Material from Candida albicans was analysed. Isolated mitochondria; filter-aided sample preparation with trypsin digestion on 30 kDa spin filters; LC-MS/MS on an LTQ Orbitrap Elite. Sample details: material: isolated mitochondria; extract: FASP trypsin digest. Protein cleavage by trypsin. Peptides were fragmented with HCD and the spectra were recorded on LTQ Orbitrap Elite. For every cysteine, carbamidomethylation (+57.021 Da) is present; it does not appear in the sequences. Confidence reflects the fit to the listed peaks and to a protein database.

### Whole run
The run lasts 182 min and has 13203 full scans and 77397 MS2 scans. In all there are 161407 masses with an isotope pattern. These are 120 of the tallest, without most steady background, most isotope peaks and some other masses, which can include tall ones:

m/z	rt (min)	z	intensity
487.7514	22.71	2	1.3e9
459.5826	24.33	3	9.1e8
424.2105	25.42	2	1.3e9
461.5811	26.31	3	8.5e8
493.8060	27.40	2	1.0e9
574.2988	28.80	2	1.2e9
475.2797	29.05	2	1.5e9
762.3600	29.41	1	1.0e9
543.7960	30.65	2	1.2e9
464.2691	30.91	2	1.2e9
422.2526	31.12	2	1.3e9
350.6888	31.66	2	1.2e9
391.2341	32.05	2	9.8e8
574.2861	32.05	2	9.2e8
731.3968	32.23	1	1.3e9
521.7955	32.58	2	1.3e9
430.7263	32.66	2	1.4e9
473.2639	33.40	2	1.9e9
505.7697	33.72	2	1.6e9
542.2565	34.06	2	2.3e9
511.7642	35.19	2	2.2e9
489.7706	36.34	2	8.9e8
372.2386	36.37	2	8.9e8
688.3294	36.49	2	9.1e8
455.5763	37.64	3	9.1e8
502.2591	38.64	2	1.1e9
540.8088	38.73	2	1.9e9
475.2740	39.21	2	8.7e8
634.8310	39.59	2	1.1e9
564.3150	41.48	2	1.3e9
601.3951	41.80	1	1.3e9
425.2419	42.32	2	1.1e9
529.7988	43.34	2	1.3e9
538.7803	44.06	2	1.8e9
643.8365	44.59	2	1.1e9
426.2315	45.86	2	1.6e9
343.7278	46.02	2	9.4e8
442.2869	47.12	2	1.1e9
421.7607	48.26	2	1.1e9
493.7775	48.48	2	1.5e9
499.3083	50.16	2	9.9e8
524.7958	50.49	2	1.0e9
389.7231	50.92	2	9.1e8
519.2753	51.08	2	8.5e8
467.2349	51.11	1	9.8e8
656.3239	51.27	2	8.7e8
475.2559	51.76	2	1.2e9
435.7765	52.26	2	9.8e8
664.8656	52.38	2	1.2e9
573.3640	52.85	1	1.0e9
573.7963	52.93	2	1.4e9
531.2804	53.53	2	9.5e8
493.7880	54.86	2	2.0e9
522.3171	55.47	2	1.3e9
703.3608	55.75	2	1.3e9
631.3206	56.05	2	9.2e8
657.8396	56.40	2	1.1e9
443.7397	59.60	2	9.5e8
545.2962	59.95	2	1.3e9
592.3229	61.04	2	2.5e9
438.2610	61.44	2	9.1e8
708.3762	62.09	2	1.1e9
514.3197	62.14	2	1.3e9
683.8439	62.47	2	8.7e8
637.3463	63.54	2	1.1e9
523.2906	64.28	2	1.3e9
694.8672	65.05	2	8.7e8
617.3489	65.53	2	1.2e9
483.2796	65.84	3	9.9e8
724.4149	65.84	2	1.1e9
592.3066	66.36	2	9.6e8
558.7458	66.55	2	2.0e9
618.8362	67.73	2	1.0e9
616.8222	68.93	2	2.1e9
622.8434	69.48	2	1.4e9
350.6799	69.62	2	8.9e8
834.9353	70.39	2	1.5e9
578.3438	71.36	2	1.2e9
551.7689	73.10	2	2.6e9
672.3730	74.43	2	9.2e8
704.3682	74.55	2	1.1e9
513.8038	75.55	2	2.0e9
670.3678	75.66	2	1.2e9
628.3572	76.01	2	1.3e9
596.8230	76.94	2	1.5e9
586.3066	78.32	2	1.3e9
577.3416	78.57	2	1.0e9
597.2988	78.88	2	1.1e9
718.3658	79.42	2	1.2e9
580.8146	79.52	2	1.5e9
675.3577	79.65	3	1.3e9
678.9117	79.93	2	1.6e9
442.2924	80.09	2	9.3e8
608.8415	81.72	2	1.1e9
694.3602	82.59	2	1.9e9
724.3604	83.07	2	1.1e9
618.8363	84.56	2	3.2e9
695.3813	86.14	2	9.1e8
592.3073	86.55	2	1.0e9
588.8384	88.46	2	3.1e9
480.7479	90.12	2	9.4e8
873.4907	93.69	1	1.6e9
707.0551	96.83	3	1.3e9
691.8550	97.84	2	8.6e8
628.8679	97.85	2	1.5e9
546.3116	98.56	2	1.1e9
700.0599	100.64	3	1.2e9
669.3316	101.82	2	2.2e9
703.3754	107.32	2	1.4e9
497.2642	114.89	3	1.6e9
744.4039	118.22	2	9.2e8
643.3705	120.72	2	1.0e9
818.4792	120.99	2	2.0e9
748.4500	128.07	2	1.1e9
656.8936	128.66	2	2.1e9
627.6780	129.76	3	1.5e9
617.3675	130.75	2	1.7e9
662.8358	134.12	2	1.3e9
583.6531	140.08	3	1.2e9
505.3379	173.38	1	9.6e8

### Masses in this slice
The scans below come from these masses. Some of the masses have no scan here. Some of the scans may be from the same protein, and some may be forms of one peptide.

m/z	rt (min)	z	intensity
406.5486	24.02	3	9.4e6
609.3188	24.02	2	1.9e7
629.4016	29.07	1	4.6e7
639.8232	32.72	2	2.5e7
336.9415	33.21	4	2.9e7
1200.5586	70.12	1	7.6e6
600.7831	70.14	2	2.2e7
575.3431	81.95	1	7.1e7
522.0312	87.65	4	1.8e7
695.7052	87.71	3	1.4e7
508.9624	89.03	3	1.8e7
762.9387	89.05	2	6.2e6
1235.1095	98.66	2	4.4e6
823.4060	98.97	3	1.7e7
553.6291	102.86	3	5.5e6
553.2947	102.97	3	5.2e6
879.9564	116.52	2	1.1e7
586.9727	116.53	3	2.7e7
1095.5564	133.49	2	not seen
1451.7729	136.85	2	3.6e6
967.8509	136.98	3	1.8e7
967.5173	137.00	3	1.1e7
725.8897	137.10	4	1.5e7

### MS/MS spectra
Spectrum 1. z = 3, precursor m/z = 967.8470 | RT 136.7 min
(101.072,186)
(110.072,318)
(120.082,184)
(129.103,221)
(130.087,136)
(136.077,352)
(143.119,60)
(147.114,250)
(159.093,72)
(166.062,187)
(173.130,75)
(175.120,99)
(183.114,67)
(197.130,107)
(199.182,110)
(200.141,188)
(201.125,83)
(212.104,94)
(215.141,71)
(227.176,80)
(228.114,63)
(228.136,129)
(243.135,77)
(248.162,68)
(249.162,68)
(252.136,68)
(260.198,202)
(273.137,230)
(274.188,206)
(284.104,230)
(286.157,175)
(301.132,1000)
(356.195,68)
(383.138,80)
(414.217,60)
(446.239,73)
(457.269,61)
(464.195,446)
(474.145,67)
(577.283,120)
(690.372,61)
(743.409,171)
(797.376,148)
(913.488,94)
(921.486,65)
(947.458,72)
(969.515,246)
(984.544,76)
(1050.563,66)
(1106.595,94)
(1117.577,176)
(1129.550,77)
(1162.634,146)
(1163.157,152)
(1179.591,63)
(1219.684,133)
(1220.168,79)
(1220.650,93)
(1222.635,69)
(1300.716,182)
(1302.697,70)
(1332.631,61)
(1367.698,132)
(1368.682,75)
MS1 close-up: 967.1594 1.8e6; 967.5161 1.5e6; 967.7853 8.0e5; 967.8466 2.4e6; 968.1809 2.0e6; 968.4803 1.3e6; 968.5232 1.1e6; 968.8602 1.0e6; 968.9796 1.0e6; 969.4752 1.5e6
Interpretation: YHYLLEDLDEQ(deam)GRPYPPGLITAVIK
Confidence in the match: leaning
Not ruled out: YHYLLEDLDEQGRPYPPGLITAVIK with an M+1 precursor [doubtful]
Source protein: Altered inheritance of mitochondria protein 36, mitochondrial (AIM36, Q5ALN1), if the peptide is right
Peak labels for the first candidate:
y1+ 147.114
y2+ 260.198
y18++ 984.544
y20++ 1106.595
y22++ 1219.684
y24+++ 913.488
b2+ 301.132
b3+ 464.195
b4+ 577.283
b5+ 690.372
b15++ 947.458
b19++ 1129.550
y1-H2O+ 129.103
y1-NH3+ 130.087
a2+ 273.137
int PPG 252.136
int HYL 414.217
imm H 110.072
imm Y 136.077

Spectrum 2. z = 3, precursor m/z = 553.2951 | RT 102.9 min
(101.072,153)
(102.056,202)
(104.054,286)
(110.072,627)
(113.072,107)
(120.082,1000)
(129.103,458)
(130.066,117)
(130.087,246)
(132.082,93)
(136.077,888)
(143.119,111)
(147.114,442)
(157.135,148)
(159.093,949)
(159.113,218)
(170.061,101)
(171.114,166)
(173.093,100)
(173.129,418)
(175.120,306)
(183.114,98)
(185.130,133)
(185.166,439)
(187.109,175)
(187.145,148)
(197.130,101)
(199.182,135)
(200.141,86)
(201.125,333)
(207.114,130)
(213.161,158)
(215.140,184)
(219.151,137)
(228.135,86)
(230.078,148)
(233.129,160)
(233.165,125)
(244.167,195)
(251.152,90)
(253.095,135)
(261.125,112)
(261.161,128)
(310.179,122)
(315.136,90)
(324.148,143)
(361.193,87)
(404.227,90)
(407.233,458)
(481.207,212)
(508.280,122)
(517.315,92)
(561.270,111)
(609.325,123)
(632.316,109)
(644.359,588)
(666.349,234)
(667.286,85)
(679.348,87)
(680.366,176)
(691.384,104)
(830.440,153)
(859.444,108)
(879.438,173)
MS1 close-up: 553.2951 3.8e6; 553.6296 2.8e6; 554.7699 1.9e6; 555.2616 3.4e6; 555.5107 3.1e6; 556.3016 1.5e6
Interpretation: VLWHDLDLSATPYK
Confidence in the match: confident
Source protein: Ribosome biogenesis protein ERB1 (ERB1, Q59VP7)
Peak labels:
y1+ 147.114
y2+ 310.179
y3+ 407.233
y4+ 508.280
y6+ 666.349
b2+ 213.161
b7+ 879.438
y1-H2O+ 129.103
y1-NH3+ 130.087
a2+ 185.166
int HDLD 481.207
imm H 110.072
imm Y 136.077
imm W 159.093

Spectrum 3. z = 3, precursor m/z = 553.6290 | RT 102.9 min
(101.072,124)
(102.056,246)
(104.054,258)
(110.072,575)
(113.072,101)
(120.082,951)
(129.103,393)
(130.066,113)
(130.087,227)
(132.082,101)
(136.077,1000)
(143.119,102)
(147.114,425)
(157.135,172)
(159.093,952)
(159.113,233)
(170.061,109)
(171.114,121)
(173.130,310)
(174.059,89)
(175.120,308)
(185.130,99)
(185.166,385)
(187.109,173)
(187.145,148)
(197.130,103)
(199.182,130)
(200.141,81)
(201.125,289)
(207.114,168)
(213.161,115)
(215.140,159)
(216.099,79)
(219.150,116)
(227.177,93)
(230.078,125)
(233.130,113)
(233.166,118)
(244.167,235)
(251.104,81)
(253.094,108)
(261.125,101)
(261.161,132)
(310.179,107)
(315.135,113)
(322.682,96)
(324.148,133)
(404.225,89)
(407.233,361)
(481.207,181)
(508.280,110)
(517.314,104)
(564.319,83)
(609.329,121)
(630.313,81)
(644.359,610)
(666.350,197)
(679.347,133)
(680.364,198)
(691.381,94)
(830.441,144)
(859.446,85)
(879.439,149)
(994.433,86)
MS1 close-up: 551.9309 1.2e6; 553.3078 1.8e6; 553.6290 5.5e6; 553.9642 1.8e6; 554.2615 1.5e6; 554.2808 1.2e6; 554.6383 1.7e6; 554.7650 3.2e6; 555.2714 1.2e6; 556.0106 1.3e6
Interpretation: VLWHDLDLSATPYK with an M+1 precursor
Confidence in the match: confident
Source protein: Ribosome biogenesis protein ERB1 (ERB1, Q59VP7)
Peak labels:
y1+ 147.114
y2+ 310.179
y3+ 407.233
y4+ 508.280
y6+ 666.350
b2+ 213.161
b7+ 879.439
y1-H2O+ 129.103
y1-NH3+ 130.087
a2+ 185.166
int HDLD 481.207
imm H 110.072
imm Y 136.077
imm W 159.093

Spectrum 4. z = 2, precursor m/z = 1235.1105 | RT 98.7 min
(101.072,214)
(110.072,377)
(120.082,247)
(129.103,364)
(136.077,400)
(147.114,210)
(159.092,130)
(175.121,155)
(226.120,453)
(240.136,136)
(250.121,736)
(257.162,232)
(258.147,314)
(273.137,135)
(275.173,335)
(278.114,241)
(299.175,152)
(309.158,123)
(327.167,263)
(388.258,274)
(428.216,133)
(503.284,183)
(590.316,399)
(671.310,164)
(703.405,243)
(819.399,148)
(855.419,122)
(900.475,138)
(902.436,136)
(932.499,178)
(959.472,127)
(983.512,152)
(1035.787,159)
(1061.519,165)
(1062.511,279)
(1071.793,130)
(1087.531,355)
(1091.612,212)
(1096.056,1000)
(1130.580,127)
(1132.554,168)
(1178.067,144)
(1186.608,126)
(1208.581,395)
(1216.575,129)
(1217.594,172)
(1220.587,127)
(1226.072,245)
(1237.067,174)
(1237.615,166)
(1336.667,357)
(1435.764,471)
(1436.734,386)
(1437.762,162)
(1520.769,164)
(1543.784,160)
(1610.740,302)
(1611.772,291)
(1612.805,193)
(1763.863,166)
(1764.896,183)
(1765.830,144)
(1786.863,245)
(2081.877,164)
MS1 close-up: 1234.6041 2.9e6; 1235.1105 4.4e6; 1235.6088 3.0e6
Interpretation: NYPQTTNEAIKFENDISDIQK with an M+1 precursor
Confidence in the match: confident
Source protein: Altered inheritance of mitochondria protein 36, mitochondrial (AIM36, Q5ALN1)
Peak labels:
y1+ 147.114
y2+ 275.173
y3+ 388.258
y4+ 503.284
y5+ 590.316
y6+ 703.405
y9+ 1061.519
y10+ 1208.581
y11+ 1336.667
y15+ 1763.863
y19++ 1096.056
b2+ 278.114
b15+ 1765.830
y1-H2O+ 129.103
y2-H2O+ 257.162
y2-NH3+ 258.147
y19-NH3++ 1087.531
a2+ 250.121
parent-NH3++ 1226.072
int PQ 226.120
int PQT-H2O 309.158
int PQT 327.167
int PQTT 428.216
imm Q 101.072
imm F 120.082
imm Y 136.077

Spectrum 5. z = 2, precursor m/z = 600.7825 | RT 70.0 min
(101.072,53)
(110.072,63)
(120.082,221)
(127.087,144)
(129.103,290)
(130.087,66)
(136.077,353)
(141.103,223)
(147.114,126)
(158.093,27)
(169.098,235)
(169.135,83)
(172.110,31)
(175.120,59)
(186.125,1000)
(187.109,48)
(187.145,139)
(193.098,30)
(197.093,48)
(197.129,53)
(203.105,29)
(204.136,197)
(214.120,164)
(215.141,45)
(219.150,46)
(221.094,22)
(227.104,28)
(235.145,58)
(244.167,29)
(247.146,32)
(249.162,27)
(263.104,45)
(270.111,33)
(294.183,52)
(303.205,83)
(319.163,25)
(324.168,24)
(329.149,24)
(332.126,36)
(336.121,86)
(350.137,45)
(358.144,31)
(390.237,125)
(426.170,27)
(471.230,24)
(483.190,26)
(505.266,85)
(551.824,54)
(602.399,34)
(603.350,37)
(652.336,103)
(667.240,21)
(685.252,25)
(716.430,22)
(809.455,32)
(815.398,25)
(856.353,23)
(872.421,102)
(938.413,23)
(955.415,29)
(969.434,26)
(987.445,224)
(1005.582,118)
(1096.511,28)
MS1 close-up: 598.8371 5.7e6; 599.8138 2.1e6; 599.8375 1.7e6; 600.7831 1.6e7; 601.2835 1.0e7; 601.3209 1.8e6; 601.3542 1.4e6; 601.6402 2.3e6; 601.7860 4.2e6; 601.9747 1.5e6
Interpretation: NVDGYFDSVGK
Confidence in the match: confident
Source protein: Altered inheritance of mitochondria protein 36, mitochondrial (AIM36, Q5ALN1)
Peak labels:
y1+ 147.114
y2+ 204.136
y3+ 303.205
y4+ 390.237
y5+ 505.266
y6+ 652.336
y7+ 815.398
y8+ 872.421
y9+ 987.445
b2+ 214.120
b3+ 329.149
y1-H2O+ 129.103
y1-NH3+ 130.087
y2-NH3+ 187.109
y9-H2O+ 969.434
b2-NH3+ 197.093
a2+ 186.125
int GY-CO 193.098
int GY 221.094
int FD 263.104
int FDS-H2O 332.126
int DGY 336.121
int FDS 350.137
int YFD 426.170
int DGYF 483.190
imm F 120.082
imm Y 136.077

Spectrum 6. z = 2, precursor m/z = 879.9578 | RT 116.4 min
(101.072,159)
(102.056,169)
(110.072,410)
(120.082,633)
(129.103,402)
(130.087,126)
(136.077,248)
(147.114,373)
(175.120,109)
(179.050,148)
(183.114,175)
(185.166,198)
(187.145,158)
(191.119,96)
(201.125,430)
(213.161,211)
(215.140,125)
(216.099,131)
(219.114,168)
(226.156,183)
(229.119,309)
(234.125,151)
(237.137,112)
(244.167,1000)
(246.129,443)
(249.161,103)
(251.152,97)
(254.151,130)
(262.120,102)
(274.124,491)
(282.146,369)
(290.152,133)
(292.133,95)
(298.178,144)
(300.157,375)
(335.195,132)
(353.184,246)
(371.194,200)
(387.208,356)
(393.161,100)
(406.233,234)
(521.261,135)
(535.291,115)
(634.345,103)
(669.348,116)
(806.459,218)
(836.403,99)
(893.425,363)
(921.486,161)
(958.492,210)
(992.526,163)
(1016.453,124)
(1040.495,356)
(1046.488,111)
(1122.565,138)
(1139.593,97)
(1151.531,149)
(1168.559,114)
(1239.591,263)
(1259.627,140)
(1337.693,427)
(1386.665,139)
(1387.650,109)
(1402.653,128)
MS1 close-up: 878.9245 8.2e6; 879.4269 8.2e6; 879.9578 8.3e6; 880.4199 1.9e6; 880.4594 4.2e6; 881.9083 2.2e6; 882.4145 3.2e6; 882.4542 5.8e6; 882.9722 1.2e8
Interpretation: CLILHYDMLNELPK
Confidence in the match: confident
Source protein: Altered inheritance of mitochondria protein 36, mitochondrial (AIM36, Q5ALN1)
Peak labels:
y1+ 147.114
y2+ 244.167
y9+ 1122.565
y10+ 1259.627
b2+ 274.124
b3+ 387.208
b8+ 1046.488
b11+ 1402.653
y1-H2O+ 129.103
y1-NH3+ 130.087
y2-H2O+ 226.156
a2+ 246.129
imm E 102.056
imm H 110.072
imm Y 136.077

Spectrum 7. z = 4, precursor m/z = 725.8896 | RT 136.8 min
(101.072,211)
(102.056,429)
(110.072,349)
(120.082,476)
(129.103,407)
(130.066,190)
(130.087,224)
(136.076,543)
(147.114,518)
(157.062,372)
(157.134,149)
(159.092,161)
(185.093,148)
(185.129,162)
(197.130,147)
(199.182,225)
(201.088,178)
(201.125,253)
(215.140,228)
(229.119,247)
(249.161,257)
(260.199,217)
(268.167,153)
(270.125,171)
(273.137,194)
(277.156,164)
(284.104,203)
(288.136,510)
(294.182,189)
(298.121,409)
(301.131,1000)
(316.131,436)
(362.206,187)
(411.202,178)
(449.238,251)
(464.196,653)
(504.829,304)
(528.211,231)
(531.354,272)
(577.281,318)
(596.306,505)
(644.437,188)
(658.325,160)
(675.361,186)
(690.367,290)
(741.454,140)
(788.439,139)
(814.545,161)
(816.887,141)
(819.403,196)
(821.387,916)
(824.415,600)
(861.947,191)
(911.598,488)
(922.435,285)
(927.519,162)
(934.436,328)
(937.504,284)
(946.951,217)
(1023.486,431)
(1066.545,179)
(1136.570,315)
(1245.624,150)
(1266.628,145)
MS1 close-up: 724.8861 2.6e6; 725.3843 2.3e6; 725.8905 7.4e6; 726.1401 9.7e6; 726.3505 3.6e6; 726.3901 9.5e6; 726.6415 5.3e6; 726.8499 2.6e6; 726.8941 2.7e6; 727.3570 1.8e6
Interpretation: YHYLLEDLDEQGRPYPPGLITAVIK
Confidence in the match: confident
Source protein: Altered inheritance of mitochondria protein 36, mitochondrial (AIM36, Q5ALN1)
Peak labels:
y1+ 147.114
y2+ 260.199
y5+ 531.354
y6+ 644.437
y8+ 814.545
y9+ 911.598
y10++ 504.829
y14++ 741.454
y17++ 927.519
b2+ 301.131
b3+ 464.196
b4+ 577.281
b5+ 690.367
b6+ 819.403
b7+ 934.436
b13++ 816.887
b15++ 946.951
b21+++ 824.415
y1-H2O+ 129.103
y1-NH3+ 130.087
a2+ 273.137
int IT-H2O 197.130
int DL-CO 201.125
int IT 215.140
int DL 229.119
int YL-CO 249.161
int PGL 268.167
int YL 277.156
imm Q 101.072
imm E 102.056
imm H 110.072
imm Y 136.076
Probable second peptide in the scan: EWLTTPWEDFK [z=2] - y2+ 294.182, b2+ 316.131, y6+ 821.387, y7+ 922.435, y8+ 1023.486, y9+ 1136.570

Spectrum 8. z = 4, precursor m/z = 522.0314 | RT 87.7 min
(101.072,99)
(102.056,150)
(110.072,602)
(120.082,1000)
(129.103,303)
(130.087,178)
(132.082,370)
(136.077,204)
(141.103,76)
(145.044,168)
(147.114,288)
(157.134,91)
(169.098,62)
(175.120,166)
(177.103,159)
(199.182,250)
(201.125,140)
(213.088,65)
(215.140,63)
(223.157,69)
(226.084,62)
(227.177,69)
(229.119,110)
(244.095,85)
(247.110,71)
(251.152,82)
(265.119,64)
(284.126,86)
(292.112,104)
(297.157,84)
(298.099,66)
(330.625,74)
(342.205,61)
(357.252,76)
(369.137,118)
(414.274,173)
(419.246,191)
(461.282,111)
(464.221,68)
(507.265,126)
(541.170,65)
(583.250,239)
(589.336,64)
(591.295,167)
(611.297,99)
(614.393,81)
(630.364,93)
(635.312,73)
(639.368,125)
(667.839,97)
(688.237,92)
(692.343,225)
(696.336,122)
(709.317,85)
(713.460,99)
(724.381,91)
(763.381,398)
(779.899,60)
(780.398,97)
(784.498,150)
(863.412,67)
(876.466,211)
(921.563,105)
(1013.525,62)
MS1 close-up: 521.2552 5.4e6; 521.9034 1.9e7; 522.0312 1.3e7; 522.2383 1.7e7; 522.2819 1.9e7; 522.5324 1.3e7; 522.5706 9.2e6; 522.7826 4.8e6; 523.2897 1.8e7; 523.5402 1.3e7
Interpretation: IIDPAQLIEEQKKDEGMK
Confidence in the match: fairly confident
Source protein: Altered inheritance of mitochondria protein 36, mitochondrial (AIM36, Q5ALN1)
Peak labels:
y1+ 147.114
y4+ 464.221
y10++ 611.297
y11++ 667.839
y12++ 724.381
b2+ 227.177
b3+ 342.205
y1-H2O+ 129.103
y1-NH3+ 130.087
y13-NH3++ 779.899
a2+ 199.182
imm Q 101.072
imm E 102.056
y13-NH3++ isotope 780.398

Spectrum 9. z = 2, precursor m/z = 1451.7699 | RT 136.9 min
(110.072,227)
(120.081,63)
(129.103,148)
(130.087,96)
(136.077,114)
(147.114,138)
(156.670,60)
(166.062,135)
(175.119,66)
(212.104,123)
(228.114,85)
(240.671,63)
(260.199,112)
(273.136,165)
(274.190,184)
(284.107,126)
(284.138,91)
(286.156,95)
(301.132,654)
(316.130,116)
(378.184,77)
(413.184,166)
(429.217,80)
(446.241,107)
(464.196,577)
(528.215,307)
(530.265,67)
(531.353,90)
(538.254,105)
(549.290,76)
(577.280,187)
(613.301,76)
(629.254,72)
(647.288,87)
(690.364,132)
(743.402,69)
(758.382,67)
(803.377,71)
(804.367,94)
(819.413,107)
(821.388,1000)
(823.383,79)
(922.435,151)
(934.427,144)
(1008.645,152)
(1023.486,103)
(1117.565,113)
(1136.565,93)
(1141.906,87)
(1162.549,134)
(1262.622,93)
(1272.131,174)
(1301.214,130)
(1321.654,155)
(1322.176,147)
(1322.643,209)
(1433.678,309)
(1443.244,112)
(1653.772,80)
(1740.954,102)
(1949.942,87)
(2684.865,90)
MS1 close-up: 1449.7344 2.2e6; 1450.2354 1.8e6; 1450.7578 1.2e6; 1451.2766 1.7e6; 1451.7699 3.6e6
Interpretation: YHYLLEDLDEQ(deam)GRPYPPGLITAVIK with an M+1 precursor
Confidence in the match: leaning
Not ruled out: YHYLLEDLDEQGRPYPPGLITAVIK with an M+2 precursor [doubtful]
Source protein: Altered inheritance of mitochondria protein 36, mitochondrial (AIM36, Q5ALN1)
Peak labels for the first candidate:
y1+ 147.114
y2+ 260.199
y5+ 531.353
y10+ 1008.645
y23++ 1301.214
b2+ 301.132
b3+ 464.196
b4+ 577.280
b5+ 690.364
b6+ 819.413
b7+ 934.427
b9+ 1162.549
b22++ 1272.131
b23++ 1321.654
y1-H2O+ 129.103
y1-NH3+ 130.087
a2+ 273.136
imm H 110.072
imm Y 136.077

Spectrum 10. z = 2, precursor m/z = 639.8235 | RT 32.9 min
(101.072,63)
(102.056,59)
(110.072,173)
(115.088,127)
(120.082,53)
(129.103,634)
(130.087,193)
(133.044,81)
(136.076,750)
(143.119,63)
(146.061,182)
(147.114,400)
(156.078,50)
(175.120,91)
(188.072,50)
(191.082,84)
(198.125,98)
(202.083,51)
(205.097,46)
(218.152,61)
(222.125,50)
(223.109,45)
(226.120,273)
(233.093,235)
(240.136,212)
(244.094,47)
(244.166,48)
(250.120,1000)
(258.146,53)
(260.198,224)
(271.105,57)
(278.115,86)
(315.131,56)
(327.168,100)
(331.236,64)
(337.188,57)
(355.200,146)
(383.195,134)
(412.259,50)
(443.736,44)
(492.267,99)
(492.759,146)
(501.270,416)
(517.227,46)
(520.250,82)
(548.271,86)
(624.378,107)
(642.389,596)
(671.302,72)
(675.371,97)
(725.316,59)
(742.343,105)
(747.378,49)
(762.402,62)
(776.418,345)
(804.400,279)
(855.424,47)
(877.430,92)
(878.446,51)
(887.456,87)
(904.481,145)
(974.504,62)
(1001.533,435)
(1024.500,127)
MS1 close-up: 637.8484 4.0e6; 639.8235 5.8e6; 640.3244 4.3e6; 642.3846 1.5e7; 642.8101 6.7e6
Interpretation: NYPQTTNEAIK
Confidence in the match: confident
Source protein: Altered inheritance of mitochondria protein 36, mitochondrial (AIM36, Q5ALN1)
Peak labels:
y1+ 147.114
y2+ 260.198
y3+ 331.236
y6+ 675.371
y7+ 776.418
y8+ 904.481
y9+ 1001.533
y9++ 501.270
b2+ 278.115
y1-H2O+ 129.103
y1-NH3+ 130.087
y8-NH3+ 887.456
y8-H2O++ 443.736
y9-H2O++ 492.267
y9-NH3++ 492.759
a2+ 250.120
int PQ-CO 198.125
int PQ 226.120
int NE 244.094
int NEA 315.131
int PQT 327.168
int PQTTNE 671.302
imm Q 101.072
imm E 102.056
imm Y 136.076

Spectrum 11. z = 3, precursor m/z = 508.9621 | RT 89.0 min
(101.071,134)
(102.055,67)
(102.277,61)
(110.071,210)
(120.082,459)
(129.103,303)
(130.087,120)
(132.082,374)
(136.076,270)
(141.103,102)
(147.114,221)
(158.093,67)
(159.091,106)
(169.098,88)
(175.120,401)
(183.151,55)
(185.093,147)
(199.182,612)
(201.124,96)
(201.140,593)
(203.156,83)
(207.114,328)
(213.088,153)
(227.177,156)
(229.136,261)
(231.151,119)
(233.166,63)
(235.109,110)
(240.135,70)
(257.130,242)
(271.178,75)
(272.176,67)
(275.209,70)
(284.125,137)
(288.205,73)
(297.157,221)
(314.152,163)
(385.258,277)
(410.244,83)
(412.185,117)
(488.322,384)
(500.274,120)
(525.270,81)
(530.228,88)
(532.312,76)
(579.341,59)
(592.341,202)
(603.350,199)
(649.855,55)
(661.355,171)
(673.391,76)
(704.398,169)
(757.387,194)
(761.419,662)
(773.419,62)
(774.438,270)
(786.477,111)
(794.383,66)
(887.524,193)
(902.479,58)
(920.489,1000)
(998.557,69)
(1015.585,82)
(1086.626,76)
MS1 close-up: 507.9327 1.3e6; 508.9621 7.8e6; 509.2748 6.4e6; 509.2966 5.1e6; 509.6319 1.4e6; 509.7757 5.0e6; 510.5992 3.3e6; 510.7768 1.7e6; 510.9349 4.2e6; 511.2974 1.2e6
Interpretation: IIDPAQLIEEQKK
Confidence in the match: confident
Source protein: Altered inheritance of mitochondria protein 36, mitochondrial (AIM36, Q5ALN1)
Peak labels:
y1+ 147.114
y2+ 275.209
y4+ 532.312
y5+ 661.355
y6+ 774.438
y7+ 887.524
y8+ 1015.585
y9+ 1086.626
y10++ 592.341
y11++ 649.855
b2+ 227.177
y1-H2O+ 129.103
y1-NH3+ 130.087
y3-H2O+ 385.258
y8-NH3+ 998.557
a2+ 199.182
imm Q 101.071
imm E 102.055

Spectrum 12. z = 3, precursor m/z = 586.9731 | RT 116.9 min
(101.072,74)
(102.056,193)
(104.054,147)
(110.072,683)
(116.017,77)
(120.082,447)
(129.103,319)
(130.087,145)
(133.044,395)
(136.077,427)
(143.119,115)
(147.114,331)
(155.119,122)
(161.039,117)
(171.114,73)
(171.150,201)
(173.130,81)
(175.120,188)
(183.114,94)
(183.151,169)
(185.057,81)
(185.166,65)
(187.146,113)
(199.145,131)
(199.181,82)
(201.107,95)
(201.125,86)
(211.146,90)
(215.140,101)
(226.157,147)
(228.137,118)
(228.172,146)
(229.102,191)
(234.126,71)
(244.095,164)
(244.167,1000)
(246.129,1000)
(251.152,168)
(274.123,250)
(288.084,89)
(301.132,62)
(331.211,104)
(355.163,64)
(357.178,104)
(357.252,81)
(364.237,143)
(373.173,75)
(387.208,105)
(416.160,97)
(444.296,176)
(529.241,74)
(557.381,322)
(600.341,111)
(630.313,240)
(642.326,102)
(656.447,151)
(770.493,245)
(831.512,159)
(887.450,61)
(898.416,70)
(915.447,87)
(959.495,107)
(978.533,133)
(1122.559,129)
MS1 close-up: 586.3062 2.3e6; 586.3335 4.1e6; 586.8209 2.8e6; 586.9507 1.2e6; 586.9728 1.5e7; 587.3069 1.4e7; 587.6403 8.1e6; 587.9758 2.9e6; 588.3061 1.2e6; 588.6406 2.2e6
The same neutral mass as scan 6, in a different charge state. Recurring here: scan 6's b2+, b3+, y1+, y2+ and y9+.
Interpretation: CLILHYDMLNELPK
Confidence in the match: confident
Source protein: Altered inheritance of mitochondria protein 36, mitochondrial (AIM36, Q5ALN1)
Peak labels:
y1+ 147.114
y2+ 244.167
y3+ 357.252
y5+ 600.341
y8+ 959.495
y9+ 1122.559
y10++ 630.313
b2+ 274.123
b3+ 387.208
b7+ 915.447
y1-H2O+ 129.103
y1-NH3+ 130.087
y2-H2O+ 226.157
a1+ 133.044
a2+ 246.129
a7+ 887.450
int LP-CO 183.151
int LP 211.146
int LN 228.137
int NE 244.095
int LH 251.152
int HY 301.132
int LNE 357.178
int ILH 364.237
int HYD 416.160
int LHYD 529.241
imm E 102.056
imm M 104.054
imm H 110.072
imm Y 136.077

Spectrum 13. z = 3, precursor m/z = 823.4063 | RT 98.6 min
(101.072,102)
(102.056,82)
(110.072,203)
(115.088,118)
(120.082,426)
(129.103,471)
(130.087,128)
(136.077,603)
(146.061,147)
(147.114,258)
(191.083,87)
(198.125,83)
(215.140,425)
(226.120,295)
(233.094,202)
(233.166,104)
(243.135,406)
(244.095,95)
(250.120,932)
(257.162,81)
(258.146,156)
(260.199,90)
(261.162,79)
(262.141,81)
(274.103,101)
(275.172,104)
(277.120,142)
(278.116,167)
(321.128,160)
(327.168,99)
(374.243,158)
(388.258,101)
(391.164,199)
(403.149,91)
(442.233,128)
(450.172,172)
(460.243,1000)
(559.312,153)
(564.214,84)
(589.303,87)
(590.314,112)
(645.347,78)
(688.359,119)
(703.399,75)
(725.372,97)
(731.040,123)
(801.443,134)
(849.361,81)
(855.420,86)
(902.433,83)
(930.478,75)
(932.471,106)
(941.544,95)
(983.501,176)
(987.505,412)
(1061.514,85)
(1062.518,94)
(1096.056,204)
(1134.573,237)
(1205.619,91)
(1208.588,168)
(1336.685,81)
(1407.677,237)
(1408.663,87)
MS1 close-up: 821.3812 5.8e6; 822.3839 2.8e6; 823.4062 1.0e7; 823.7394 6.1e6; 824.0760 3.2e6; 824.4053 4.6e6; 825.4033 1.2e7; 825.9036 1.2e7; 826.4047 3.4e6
Relative to scan 10, this peptide measures about 1189.56 Da heavier. Recurring here: that scan's b2+ and y1+. Shifted by that mass, divided by the ion's charge: that scan's y9++ to 1096.056 (y19++ here).
Interpretation: NYPQTTNEAIKFENDISDIQK
Confidence in the match: confident
Source protein: Altered inheritance of mitochondria protein 36, mitochondrial (AIM36, Q5ALN1)
Peak labels:
y1+ 147.114
y2+ 275.172
y3+ 388.258
y5+ 590.314
y6+ 703.399
y8+ 932.471
y9+ 1061.514
y10+ 1208.588
y11+ 1336.685
y17++ 983.501
y19++ 1096.056
y19+++ 731.040
b2+ 278.116
b12+ 1407.677
y1-H2O+ 129.103
y1-NH3+ 130.087
y2-H2O+ 257.162
y2-NH3+ 258.146
a2+ 250.120
int PQT 327.168
int FEN 391.164
imm Q 101.072
imm E 102.056
imm F 120.082
imm Y 136.077
y9+ isotope 1062.518

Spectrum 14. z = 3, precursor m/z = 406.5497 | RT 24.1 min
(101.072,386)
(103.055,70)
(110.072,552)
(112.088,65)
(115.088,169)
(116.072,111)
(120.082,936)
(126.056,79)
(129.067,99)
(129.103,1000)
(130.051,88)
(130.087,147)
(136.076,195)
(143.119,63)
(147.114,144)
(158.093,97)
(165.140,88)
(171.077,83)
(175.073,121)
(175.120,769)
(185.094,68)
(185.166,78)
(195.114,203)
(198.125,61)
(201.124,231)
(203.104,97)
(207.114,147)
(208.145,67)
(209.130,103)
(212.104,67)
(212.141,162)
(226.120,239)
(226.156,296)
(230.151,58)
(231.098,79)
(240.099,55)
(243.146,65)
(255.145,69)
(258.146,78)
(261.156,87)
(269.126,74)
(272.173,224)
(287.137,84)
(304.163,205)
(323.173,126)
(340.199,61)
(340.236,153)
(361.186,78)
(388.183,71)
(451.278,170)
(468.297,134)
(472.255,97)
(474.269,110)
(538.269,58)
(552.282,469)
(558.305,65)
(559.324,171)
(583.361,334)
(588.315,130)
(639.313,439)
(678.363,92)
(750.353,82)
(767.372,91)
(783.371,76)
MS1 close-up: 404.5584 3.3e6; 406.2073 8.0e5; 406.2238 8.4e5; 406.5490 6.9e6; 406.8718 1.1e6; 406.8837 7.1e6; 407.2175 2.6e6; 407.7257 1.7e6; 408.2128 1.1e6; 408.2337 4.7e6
Interpretation: KPPQQSFTER
Confidence in the match: confident
Source protein: Altered inheritance of mitochondria protein 36, mitochondrial (AIM36, Q5ALN1)
Peak labels:
y1+ 175.120
y2+ 304.163
y4+ 552.282
y5+ 639.313
y6+ 767.372
b2+ 226.156
y1-NH3+ 158.093
y2-NH3+ 287.137
y3-NH3+ 388.183
y6-NH3+ 750.353
b2-H2O+ 208.145
b2-NH3+ 209.130
int PPQ 323.173
int PPQQS 538.269
imm Q 101.072
imm R-NH3 112.088
imm F 120.082

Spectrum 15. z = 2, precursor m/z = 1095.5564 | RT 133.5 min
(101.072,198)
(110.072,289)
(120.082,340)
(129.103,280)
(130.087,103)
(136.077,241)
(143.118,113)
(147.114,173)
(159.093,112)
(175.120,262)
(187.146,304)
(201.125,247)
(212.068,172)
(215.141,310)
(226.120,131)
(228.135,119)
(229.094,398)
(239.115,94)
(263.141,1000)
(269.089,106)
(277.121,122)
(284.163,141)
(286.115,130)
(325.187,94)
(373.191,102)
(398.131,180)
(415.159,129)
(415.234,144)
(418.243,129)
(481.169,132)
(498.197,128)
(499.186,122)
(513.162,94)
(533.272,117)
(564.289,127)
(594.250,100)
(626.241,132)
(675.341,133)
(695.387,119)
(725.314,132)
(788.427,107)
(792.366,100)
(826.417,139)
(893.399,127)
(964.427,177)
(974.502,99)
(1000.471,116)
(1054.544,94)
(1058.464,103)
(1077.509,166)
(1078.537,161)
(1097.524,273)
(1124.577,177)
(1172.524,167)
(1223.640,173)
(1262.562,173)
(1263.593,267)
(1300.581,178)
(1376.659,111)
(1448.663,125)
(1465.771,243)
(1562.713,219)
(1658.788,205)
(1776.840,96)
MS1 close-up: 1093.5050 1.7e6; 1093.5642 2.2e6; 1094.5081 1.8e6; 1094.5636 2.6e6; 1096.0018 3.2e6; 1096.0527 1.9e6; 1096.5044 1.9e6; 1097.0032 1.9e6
Interpretation: TISIDPQGLWLATGSDDGSVR with an M+2 precursor
Confidence in the match: confident
Source protein: Ribosome biogenesis protein ERB1 (ERB1, Q59VP7)
Peak labels:
y1+ 175.120
y4+ 418.243
y5+ 533.272
y9+ 893.399
y10+ 964.427
y11+ 1077.509
y12+ 1263.593
y13+ 1376.659
y16+ 1658.788
b2+ 215.141
b3-H2O+ 284.163
a2+ 187.146
int PQGLWL 695.387
imm Q 101.072
imm W 159.093

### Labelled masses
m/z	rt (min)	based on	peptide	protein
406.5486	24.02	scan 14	KPPQQSFTER	AIM36
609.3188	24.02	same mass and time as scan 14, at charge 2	KPPQQSFTER	AIM36
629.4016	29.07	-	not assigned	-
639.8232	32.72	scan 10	NYPQTTNEAIK	AIM36
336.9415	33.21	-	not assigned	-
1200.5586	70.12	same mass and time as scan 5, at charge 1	NVDGYFDSVGK	AIM36
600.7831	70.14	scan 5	NVDGYFDSVGK	AIM36
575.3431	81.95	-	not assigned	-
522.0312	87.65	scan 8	IIDPAQLIEEQKKDEGMK	AIM36
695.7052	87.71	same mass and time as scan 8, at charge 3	IIDPAQLIEEQKKDEGMK	AIM36
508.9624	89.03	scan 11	IIDPAQLIEEQKK	AIM36
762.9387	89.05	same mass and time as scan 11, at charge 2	IIDPAQLIEEQKK	AIM36
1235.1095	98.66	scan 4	NYPQTTNEAIKFENDISDIQK with an M+1 precursor	AIM36
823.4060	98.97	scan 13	NYPQTTNEAIKFENDISDIQK	AIM36
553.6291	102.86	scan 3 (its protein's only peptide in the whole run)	VLWHDLDLSATPYK with an M+1 precursor	ERB1 (rests on one peptide)
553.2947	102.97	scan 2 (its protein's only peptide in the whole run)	VLWHDLDLSATPYK	ERB1 (rests on one peptide)
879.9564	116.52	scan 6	CLILHYDMLNELPK	AIM36
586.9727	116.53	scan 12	CLILHYDMLNELPK	AIM36
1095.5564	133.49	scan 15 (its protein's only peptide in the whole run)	TISIDPQGLWLATGSDDGSVR with an M+2 precursor	ERB1 (rests on one peptide)
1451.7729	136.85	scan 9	YHYLLEDLDEQ(deam)GRPYPPGLITAVIK with an M+1 precursor (uncertain)	AIM36
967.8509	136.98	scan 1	YHYLLEDLDEQ(deam)GRPYPPGLITAVIK (uncertain)	AIM36, if the peptide is right
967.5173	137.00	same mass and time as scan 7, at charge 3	YHYLLEDLDEQGRPYPPGLITAVIK	AIM36
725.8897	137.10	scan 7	YHYLLEDLDEQGRPYPPGLITAVIK	AIM36

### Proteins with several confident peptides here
- Scans 2, 3 and 15: 2 peptides of Ribosome biogenesis protein ERB1 (ERB1, Q59VP7). These scans cover residues 464-484 and 745-758 of its 849 residues.
- Scans 4, 5, 6, 7, 8, 9, 10, 11, 12, 13 and 14: 8 peptides of Altered inheritance of mitochondria protein 36, mitochondrial (AIM36, Q5ALN1). These scans cover residues 82-91, 149-191, 213-247 and 259-269 of its 292 residues. Scan 1 may belong here too.